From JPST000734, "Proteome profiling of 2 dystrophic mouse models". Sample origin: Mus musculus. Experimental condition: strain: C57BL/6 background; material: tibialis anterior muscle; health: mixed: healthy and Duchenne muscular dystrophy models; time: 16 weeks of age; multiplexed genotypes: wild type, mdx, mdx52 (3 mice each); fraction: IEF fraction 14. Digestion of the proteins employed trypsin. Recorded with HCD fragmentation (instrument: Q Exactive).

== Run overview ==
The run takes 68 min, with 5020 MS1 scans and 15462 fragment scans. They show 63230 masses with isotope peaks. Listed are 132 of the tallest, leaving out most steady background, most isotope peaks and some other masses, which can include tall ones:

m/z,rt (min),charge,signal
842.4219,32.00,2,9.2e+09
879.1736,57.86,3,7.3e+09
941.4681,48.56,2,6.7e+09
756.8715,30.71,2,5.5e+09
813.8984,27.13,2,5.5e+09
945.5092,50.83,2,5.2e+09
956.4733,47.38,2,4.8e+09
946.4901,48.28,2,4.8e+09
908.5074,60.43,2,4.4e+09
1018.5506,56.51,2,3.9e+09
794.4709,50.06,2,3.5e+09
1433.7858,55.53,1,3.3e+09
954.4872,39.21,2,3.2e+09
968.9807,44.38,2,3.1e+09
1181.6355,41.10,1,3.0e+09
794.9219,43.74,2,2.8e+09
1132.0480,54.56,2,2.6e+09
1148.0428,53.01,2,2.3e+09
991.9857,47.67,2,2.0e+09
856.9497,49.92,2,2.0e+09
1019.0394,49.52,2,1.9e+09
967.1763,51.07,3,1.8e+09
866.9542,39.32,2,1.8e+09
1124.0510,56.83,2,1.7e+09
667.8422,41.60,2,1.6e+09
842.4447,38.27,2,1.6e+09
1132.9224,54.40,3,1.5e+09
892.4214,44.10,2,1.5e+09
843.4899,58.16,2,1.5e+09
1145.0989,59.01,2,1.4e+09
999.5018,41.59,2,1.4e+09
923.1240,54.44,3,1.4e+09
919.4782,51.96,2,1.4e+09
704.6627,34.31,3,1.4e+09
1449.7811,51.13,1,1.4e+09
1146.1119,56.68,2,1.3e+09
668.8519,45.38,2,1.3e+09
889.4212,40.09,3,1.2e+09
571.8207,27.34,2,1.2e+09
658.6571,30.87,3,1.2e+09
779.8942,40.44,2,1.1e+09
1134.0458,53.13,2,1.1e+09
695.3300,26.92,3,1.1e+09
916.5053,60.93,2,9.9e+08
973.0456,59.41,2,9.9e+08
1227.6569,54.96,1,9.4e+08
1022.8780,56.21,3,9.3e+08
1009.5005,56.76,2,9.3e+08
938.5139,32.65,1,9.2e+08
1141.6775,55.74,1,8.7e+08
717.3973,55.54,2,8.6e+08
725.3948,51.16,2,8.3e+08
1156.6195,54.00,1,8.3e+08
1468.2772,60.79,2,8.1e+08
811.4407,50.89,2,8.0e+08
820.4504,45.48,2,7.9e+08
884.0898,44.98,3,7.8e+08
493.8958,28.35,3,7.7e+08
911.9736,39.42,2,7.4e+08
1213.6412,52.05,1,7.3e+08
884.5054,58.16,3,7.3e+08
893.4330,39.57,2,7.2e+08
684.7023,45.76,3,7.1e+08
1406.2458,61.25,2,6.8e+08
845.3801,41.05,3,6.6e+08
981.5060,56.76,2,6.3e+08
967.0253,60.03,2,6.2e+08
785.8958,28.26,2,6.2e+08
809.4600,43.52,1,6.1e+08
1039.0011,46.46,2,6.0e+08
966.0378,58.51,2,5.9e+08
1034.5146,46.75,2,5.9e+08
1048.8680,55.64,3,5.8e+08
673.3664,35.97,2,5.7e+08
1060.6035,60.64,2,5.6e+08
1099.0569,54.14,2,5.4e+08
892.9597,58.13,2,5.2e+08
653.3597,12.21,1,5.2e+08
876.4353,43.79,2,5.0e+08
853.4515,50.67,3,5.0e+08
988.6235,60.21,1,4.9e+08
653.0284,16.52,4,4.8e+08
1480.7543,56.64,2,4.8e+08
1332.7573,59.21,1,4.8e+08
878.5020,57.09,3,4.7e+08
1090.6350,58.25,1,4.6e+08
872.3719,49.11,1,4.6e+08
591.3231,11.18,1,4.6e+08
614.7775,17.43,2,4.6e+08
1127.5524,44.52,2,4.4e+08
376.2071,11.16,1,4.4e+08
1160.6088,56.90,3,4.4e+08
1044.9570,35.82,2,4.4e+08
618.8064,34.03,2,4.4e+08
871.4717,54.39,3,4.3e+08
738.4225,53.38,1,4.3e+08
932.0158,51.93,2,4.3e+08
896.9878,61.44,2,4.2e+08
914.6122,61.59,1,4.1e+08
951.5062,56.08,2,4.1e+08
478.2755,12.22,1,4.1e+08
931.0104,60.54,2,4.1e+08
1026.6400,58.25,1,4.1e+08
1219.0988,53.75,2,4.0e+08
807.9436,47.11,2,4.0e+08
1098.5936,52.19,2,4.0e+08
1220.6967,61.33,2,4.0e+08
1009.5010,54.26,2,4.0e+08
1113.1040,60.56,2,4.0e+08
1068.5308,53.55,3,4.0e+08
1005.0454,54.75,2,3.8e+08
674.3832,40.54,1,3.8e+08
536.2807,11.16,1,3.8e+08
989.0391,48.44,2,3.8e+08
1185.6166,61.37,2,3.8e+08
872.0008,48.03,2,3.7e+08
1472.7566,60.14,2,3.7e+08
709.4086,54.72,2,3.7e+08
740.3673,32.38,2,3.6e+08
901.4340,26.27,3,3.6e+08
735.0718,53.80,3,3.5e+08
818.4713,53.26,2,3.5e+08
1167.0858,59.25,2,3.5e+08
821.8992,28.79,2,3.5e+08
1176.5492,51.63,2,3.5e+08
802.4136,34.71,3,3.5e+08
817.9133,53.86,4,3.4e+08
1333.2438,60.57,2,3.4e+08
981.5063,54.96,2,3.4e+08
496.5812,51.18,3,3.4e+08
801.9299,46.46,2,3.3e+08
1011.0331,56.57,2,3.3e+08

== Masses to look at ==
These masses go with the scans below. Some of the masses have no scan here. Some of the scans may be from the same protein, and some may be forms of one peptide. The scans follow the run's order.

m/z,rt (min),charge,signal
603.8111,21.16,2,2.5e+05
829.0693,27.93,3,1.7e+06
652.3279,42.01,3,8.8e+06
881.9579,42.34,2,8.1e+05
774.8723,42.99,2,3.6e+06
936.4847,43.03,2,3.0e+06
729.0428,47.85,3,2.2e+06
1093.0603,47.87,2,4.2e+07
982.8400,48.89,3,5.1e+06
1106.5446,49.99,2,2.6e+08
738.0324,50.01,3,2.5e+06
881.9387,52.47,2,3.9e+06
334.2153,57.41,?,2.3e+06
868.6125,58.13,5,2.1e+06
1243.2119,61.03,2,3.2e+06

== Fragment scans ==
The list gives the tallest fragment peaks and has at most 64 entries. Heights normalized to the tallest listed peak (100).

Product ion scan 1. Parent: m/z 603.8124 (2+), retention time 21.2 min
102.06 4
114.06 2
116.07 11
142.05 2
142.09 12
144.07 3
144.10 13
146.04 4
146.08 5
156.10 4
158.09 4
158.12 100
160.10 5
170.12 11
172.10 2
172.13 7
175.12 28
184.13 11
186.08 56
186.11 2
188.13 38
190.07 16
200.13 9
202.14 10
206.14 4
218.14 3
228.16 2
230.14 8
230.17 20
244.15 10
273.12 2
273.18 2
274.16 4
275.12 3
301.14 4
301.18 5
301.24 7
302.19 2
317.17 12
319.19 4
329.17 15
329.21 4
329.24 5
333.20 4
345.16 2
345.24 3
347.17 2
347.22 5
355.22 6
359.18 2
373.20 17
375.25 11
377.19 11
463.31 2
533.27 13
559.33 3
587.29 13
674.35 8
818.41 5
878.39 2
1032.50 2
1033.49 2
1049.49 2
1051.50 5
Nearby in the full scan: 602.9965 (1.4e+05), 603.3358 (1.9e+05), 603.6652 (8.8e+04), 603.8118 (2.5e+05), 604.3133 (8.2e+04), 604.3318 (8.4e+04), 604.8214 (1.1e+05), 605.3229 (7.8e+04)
Best candidate: (+229.16)-VTEDSGVDR
P(correct): 90%
Marked peaks: 102.06 is E immonium, 158.09 is y1-NH3, 175.12 is y1, 230.17 is cleaved tag, 273.12 is y2-NH3, 301.24 is a1, 329.24 is b1, 533.27 is y5, 559.33 is b3, 674.35 is b4, 818.41 is b6, 878.39 is y8, 1032.50 is b8

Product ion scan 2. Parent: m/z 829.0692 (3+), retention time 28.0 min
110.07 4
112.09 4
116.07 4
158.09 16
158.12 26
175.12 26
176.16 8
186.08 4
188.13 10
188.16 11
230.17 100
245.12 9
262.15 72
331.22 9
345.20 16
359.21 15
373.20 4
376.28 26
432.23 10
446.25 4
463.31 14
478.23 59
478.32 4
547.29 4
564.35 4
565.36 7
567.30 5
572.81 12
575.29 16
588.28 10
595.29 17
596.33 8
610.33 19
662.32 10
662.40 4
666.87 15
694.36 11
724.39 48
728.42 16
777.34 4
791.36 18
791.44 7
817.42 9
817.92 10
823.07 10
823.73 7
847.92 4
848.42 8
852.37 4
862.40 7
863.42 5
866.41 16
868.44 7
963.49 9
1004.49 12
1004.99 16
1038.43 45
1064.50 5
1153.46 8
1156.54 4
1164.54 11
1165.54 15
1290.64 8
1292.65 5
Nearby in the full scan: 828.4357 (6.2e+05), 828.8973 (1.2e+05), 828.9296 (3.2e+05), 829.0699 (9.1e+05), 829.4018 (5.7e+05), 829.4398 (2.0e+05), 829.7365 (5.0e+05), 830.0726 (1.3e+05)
Best candidate: (+229.16)-ESESEAK(+229.16)LDGETASDSESR
P(correct): 99%
Marked peaks: 112.09 is R-NH3 immonium, 158.09 is y1-NH3, 175.12 is y1, 230.17 is cleaved tag, 245.12 is y2-NH3, 262.15 is y2, 331.22 is a1, 359.21 is b1, 446.25 is b2, 478.23 is y4, 547.29 is a3, 575.29 is b3, 610.33 is b7++, 662.32 is b4, 666.87 is b8++, 724.39 is b9++, 791.36 is b5, 817.42 is b11++, 817.92 is b11++ iso1, 823.07 is prec-H2O+++, 847.92 is y14++, 852.37 is y8, 862.40 is b6, 1004.49 is b15++, 1004.99 is b15++ iso1, 1038.43 is y10, 1153.46 is y11

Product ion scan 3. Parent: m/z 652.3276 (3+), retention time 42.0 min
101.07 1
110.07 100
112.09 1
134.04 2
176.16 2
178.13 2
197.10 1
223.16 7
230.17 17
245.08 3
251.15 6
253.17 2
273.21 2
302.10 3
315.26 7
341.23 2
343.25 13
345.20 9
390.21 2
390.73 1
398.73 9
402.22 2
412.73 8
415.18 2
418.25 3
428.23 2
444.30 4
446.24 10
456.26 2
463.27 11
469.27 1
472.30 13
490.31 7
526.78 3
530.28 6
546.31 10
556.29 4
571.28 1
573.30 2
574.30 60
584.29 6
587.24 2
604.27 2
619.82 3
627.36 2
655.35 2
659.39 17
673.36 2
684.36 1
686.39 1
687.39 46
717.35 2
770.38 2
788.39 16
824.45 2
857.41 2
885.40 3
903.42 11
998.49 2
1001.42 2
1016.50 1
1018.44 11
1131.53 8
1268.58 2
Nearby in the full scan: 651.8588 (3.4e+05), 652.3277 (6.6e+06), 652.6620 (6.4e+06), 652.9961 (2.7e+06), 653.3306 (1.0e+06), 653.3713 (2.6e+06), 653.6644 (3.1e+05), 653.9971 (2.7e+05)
Best candidate: (+229.16)-DTQLHLDDALRGQED
P(correct): 99%
Marked peaks: 101.07 is Q immonium, 110.07 is H immonium, 112.09 is R-NH3 immonium, 134.04 is y1, 223.16 is internal-LH-CO, 230.17 is cleaved tag, 245.08 is y2-H2O, 251.15 is internal-LH, 302.10 is internal-DDA, 341.23 is internal-ALR, 345.20 is b1, 412.73 is b5++, 415.18 is internal-LDDA, 418.25 is a2, 428.23 is b2-H2O, 446.24 is b2, 456.26 is internal-DALR, 469.27 is b6++, 526.78 is b7++, 546.31 is a3, 556.29 is b3-H2O, 574.30 is b3, 584.29 is b8++, 587.24 is y5-NH3, 604.27 is y5, 619.82 is b9++, 659.39 is a4, 687.39 is b4, 717.35 is y6, 770.38 is y7-H2O, 788.39 is y7, 824.45 is b5, 885.40 is y8-H2O, 903.42 is y8, 1001.42 is y9-NH3, 1018.44 is y9, 1131.53 is y10, 1268.58 is y11

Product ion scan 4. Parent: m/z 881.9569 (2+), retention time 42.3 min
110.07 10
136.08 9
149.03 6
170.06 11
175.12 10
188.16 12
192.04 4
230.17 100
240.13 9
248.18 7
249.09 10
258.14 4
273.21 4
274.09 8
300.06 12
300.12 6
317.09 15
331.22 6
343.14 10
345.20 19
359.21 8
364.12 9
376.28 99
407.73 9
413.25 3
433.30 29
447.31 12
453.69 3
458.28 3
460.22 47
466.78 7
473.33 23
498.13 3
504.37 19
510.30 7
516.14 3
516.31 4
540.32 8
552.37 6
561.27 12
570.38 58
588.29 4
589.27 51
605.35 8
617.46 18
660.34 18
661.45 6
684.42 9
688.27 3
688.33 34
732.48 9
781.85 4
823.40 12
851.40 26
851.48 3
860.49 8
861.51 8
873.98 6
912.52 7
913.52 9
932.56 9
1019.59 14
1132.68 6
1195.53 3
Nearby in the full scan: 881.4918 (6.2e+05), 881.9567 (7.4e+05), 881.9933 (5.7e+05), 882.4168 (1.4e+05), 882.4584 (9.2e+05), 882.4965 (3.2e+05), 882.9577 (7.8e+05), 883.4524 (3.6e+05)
Best candidate: (+229.16)-DDQ(+0.98)VYPMNPPK(+229.16)
P(correct): 99%
Marked peaks: 136.08 is Y immonium, 230.17 is cleaved tag, 343.14 is internal-PMN, 345.20 is b1, 376.28 is y1, 460.22 is b2, 473.33 is y2, 552.37 is y3-H2O, 561.27 is a3, 570.38 is y3, 589.27 is b3, 660.34 is a4, 684.42 is y4, 688.33 is b4, 823.40 is a5, 851.40 is b5, 912.52 is y6

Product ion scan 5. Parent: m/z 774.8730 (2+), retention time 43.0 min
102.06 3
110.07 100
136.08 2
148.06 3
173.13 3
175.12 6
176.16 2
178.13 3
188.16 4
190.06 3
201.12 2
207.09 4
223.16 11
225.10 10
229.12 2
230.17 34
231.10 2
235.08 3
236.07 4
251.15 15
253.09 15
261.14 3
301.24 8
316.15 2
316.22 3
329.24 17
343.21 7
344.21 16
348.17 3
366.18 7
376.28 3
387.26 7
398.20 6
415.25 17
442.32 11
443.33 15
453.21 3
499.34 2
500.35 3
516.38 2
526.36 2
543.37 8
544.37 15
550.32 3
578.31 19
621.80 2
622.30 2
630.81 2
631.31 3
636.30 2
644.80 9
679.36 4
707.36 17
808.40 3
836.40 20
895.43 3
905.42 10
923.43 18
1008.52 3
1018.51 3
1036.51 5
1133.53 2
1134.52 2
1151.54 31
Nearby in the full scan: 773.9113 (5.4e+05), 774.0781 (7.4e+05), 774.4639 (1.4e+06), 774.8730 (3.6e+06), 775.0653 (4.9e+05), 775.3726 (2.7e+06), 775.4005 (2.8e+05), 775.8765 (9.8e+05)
Best candidate: (+229.16)-NAYEESLDHLE
P(correct): 99%
Marked peaks: 102.06 is E immonium, 110.07 is H immonium, 136.08 is Y immonium, 148.06 is y1, 173.13 is internal-SL-CO, 201.12 is internal-SL, 223.16 is internal-HL-CO, 225.10 is internal-DH-CO, 229.12 is internal-LD, 230.17 is cleaved tag, 251.15 is internal-HL, 253.09 is internal-DH, 261.14 is y2, 316.15 is internal-SLD, 316.22 is a1, 344.21 is b1, 366.18 is internal-LDH, 387.26 is a2, 398.20 is y3, 415.25 is b2, 453.21 is internal-SLDH, 550.32 is a3, 578.31 is b3, 644.80 is b9++, 679.36 is a4, 707.36 is b4, 808.40 is a5, 836.40 is b5, 895.43 is a6, 905.42 is b6-H2O, 923.43 is b6, 1008.52 is a7, 1018.51 is b7-H2O, 1036.51 is b7, 1133.53 is b8-H2O, 1134.52 is b8-NH3, 1151.54 is b8

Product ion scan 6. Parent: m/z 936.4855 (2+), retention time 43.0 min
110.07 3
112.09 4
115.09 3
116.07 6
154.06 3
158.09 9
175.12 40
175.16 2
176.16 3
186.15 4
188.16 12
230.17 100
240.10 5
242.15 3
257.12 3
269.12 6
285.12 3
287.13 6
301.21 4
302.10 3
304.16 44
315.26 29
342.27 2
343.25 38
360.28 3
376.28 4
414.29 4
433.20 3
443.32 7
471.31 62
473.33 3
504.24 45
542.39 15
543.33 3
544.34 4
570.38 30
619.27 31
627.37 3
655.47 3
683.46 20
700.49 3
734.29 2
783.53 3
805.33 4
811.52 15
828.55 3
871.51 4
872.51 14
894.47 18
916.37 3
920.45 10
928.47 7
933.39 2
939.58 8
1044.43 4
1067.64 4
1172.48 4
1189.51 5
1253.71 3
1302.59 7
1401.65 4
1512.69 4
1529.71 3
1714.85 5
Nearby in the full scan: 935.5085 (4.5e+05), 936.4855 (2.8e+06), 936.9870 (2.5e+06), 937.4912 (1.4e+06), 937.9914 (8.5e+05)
Best candidate: (+229.16)-IQVLQQQADDAEER
P(correct): 99%
Marked peaks: 112.09 is R-NH3 immonium, 158.09 is y1-NH3, 175.12 is y1, 230.17 is cleaved tag, 242.15 is internal-LQ, 257.12 is internal-QQ, 287.13 is y2-NH3, 302.10 is internal-ADD, 304.16 is y2, 315.26 is a1, 343.25 is b1, 433.20 is y3, 443.32 is a2, 471.31 is b2, 504.24 is y4, 542.39 is a3, 570.38 is b3, 619.27 is y5, 655.47 is a4, 683.46 is b4, 734.29 is y6, 783.53 is a5, 805.33 is y7, 811.52 is b5, 916.37 is y8-NH3, 933.39 is y8, 939.58 is b6, 1044.43 is y9-NH3, 1067.64 is b7, 1172.48 is y10-NH3, 1189.51 is y10, 1253.71 is b9, 1302.59 is y11, 1401.65 is y12, 1512.69 is y13-NH3, 1529.71 is y13

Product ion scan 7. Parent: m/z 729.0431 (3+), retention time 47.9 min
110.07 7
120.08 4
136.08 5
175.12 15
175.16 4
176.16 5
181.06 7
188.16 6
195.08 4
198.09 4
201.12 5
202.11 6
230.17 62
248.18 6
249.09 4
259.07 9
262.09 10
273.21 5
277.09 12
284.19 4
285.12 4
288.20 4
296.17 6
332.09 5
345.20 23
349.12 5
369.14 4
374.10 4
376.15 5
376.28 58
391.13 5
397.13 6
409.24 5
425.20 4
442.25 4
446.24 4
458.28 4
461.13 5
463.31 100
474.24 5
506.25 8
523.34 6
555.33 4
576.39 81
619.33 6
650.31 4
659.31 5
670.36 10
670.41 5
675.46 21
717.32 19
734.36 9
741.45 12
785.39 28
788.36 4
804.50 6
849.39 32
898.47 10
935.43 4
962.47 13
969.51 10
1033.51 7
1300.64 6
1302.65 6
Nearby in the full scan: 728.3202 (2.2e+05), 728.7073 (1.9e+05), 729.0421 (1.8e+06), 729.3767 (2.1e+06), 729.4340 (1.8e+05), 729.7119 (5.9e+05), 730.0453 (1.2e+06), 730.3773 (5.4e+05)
Best candidate: (+229.16)-M(+15.99)EIDDLASNM(+15.99)EVISK(+229.16)
P(correct): 99%
Marked peaks: 201.12 is internal-IS, 230.17 is cleaved tag, 249.09 is internal-M(+15.99)E-CO, 259.07 is internal-M(+15.99)E-H2O, 262.09 is internal-NM(+15.99), 277.09 is internal-M(+15.99)E, 349.12 is internal-SNM(+15.99), 376.15 is internal-M(+15.99)EV, 376.28 is y1, 391.13 is internal-NM(+15.99)E, 442.25 is b2-CH4SO, 463.31 is y2, 506.25 is b2, 555.33 is b3-CH4SO, 576.39 is y3, 619.33 is b3, 670.36 is b4-CH4SO, 675.46 is y4, 734.36 is b4, 785.39 is b5-CH4SO, 804.50 is y5, 849.39 is b5, 898.47 is b6-CH4SO, 962.47 is b6, 969.51 is b7-CH4SO, 1033.51 is b7

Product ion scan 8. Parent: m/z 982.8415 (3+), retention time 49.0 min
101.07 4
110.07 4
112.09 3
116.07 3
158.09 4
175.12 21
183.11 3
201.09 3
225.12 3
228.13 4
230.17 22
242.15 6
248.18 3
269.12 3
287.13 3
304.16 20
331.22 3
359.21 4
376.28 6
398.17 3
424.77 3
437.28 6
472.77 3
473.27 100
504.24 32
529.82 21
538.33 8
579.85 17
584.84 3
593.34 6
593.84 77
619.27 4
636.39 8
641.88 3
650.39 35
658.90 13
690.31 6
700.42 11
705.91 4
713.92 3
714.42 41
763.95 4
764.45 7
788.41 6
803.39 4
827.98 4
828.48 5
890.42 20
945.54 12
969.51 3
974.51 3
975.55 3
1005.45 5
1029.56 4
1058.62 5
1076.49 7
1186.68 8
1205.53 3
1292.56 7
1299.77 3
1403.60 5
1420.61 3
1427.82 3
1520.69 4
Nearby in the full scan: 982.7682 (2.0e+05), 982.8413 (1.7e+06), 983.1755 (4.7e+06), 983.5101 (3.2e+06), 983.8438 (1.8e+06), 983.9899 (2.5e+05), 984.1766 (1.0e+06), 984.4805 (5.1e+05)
Best candidate: (+229.16)-EK(+229.16)NDLQLQVQSEADSLADAEER
P(correct): 99%
Marked peaks: 101.07 is Q immonium, 112.09 is R-NH3 immonium, 158.09 is y1-NH3, 175.12 is y1, 201.09 is internal-EA, 228.13 is internal-QV, 230.17 is cleaved tag, 242.15 is internal-LQ, 287.13 is y2-NH3, 304.16 is y2, 331.22 is a1, 359.21 is b1, 473.27 is b4++, 504.24 is y4, 529.82 is b5++, 584.84 is b6-H2O++, 593.84 is b6++, 619.27 is y5, 650.39 is b7++, 690.31 is y6, 700.42 is internal-K(+229.16)NDL, 705.91 is b8-NH3++, 714.42 is b8++, 763.95 is b9++, 764.45 is b9++ iso1, 803.39 is y7, 827.98 is b10++, 828.48 is b10++ iso1, 890.42 is y8, 945.54 is b4, 1005.45 is y9, 1058.62 is b5, 1076.49 is y10, 1186.68 is b6, 1205.53 is y11, 1292.56 is y12, 1299.77 is b7, 1403.60 is y13-NH3, 1420.61 is y13, 1427.82 is b8

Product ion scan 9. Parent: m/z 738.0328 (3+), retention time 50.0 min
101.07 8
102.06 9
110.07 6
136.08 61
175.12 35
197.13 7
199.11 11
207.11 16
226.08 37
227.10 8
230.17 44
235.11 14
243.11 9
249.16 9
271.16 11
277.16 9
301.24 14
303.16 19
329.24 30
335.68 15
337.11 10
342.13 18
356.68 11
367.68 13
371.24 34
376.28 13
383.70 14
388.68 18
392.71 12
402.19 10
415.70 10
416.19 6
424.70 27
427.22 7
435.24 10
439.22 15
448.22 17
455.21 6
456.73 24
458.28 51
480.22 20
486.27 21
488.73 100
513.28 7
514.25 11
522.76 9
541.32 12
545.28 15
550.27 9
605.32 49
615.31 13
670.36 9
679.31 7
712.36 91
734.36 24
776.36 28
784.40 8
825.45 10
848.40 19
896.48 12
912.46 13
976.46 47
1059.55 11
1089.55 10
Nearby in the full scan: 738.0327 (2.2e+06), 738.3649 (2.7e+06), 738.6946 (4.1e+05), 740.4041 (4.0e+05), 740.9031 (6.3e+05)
Best candidate: (+229.16)-VEM(+15.99)ENQIYAIPEDIM(+15.99)R
P(correct): 99%
Marked peaks: 101.07 is Q immonium, 102.06 is E immonium, 136.08 is Y immonium, 175.12 is y1, 230.17 is cleaved tag, 301.24 is a1, 329.24 is b1, 342.13 is internal-PED, 356.68 is y6-CH4SO++, 371.24 is y3-CH4SO, 388.68 is y6++, 435.24 is y3, 455.21 is internal-IPED, 458.28 is b2, 486.27 is y4-CH4SO, 541.32 is b3-CH4SO, 550.27 is y4, 605.32 is b3, 615.31 is y5-CH4SO, 670.36 is b4-CH4SO, 679.31 is y5, 712.36 is y6-CH4SO, 734.36 is b4, 776.36 is y6, 784.40 is b5-CH4SO, 825.45 is y7-CH4SO, 848.40 is b5, 896.48 is y8-CH4SO, 912.46 is b6-CH4SO, 976.46 is b6, 1059.55 is y9-CH4SO, 1089.55 is b7

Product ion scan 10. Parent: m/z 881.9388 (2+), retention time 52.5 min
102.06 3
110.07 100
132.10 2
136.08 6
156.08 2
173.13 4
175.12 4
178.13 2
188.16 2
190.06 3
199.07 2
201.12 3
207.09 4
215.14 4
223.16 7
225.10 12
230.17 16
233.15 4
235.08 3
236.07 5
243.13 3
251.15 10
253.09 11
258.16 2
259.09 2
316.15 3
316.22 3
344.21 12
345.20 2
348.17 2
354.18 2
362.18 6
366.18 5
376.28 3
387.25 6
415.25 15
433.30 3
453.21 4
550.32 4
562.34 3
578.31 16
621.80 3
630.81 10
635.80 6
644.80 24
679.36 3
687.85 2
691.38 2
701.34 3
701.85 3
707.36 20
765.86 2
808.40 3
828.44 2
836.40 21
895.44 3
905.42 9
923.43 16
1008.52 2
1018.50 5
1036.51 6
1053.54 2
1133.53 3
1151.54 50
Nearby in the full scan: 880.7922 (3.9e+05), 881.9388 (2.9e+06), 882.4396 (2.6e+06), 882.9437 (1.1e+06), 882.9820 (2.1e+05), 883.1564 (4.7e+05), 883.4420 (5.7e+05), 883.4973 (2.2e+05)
Against scan 5, this peptide measures about 214.13 Da heavier. The peaks in common include scan 5's b2, b3, b4, b5, b6, b7, b8 and b9++.
Best candidate: (+229.16)-NAYEESLDHLETL
P(correct): 99%
Marked peaks: 102.06 is E immonium, 110.07 is H immonium, 132.10 is y1, 136.08 is Y immonium, 173.13 is internal-SL-CO, 201.12 is internal-SL, 215.14 is y2-H2O, 223.16 is internal-HL-CO, 225.10 is internal-DH-CO, 230.17 is cleaved tag, 233.15 is y2, 243.13 is internal-LE, 251.15 is internal-HL, 253.09 is internal-DH, 259.09 is internal-EE, 316.15 is internal-SLD, 316.22 is a1, 344.21 is b1, 366.18 is internal-LDH, 387.25 is a2, 415.25 is b2, 453.21 is internal-SLDH, 550.32 is a3, 578.31 is b3, 635.80 is b9-H2O++, 644.80 is b9++, 679.36 is a4, 701.34 is b10++, 701.85 is b10++ iso1, 707.36 is b4, 765.86 is b11++, 808.40 is a5, 836.40 is b5, 895.44 is a6, 905.42 is b6-H2O, 923.43 is b6, 1008.52 is a7, 1018.50 is b7-H2O, 1036.51 is b7, 1133.53 is b8-H2O, 1151.54 is b8

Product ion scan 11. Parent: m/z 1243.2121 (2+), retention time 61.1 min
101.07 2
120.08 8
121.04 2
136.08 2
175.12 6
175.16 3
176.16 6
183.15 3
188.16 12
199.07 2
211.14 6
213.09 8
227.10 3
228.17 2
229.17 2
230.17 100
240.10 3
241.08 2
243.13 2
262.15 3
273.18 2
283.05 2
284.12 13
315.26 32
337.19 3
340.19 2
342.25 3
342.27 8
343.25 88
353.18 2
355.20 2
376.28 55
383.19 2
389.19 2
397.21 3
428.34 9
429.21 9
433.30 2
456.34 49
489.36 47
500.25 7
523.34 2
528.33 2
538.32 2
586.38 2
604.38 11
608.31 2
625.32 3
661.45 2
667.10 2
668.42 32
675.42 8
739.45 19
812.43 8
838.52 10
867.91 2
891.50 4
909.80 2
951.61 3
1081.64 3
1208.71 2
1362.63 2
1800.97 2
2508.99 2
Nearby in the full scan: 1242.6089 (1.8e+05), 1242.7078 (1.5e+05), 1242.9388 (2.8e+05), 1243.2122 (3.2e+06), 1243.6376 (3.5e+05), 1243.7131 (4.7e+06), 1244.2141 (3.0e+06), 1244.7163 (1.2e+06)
Best candidate: (+229.16)-LLPDAVLEQLTTASEADIK(+229.16)
P(correct): 99%
Marked peaks: 101.07 is Q immonium, 183.15 is internal-LP-CO, 211.14 is internal-LP, 213.09 is internal-PD, 230.17 is cleaved tag, 243.13 is internal-LE, 284.12 is internal-PDA, 315.26 is a1, 343.25 is b1, 376.28 is y1, 383.19 is internal-PDAV, 397.21 is internal-LPDA, 428.34 is a2, 456.34 is b2, 489.36 is y2, 586.38 is y3-H2O, 604.38 is y3, 625.32 is internal-PDAVLE, 668.42 is b4, 675.42 is y4, 739.45 is b5, 838.52 is b6, 891.50 is y6, 951.61 is b7, 1208.71 is b9, 1800.97 is y15-NH3

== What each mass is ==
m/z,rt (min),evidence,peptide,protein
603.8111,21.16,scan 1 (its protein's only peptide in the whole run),(+229.16)-VTEDSGVDR,Ltbp1 (rests on one peptide)
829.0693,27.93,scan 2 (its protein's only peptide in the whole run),(+229.16)-ESESEAK(+229.16)LDGETASDSESR,Cds2 (rests on one peptide)
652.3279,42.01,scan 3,(+229.16)-DTQLHLDDALRGQED,Myh1 (or a close relative)
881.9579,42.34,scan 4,(+229.16)-DDQ(+0.98)VYPMNPPK(+229.16),Myh1
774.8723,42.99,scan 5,(+229.16)-NAYEESLDHLE,Myh1 (or a close relative)
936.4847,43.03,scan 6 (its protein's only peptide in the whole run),(+229.16)-IQVLQQQADDAEER,Tpm3 (rests on one peptide)
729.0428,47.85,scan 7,(+229.16)-M(+15.99)EIDDLASNM(+15.99)EVISK(+229.16),Myh1
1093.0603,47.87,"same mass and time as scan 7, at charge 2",(+229.16)-M(+15.99)EIDDLASNM(+15.99)EVISK(+229.16),Myh1
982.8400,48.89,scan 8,(+229.16)-EK(+229.16)NDLQLQVQSEADSLADAEER,Myh1 (or a close relative)
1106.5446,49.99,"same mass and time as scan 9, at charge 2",(+229.16)-VEM(+15.99)ENQIYAIPEDIM(+15.99)R,Hk2
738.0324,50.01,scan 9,(+229.16)-VEM(+15.99)ENQIYAIPEDIM(+15.99)R,Hk2
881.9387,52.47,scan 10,(+229.16)-NAYEESLDHLETL,Myh1 (or a close relative)
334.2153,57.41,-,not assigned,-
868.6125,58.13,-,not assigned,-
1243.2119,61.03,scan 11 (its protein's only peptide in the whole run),(+229.16)-LLPDAVLEQLTTASEADIK(+229.16),Nol7 (rests on one peptide)

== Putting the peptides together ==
- Scans 3, 4, 5, 7, 8 and 10: 6 peptides of Myosin-1 (Myh1, Q5SX40). These scans cover residues 74-84, 890-911, 1233-1247, 1493-1505 and 1659-1673 of its 1942 residues. 4 of the peptides could also come from a close relative.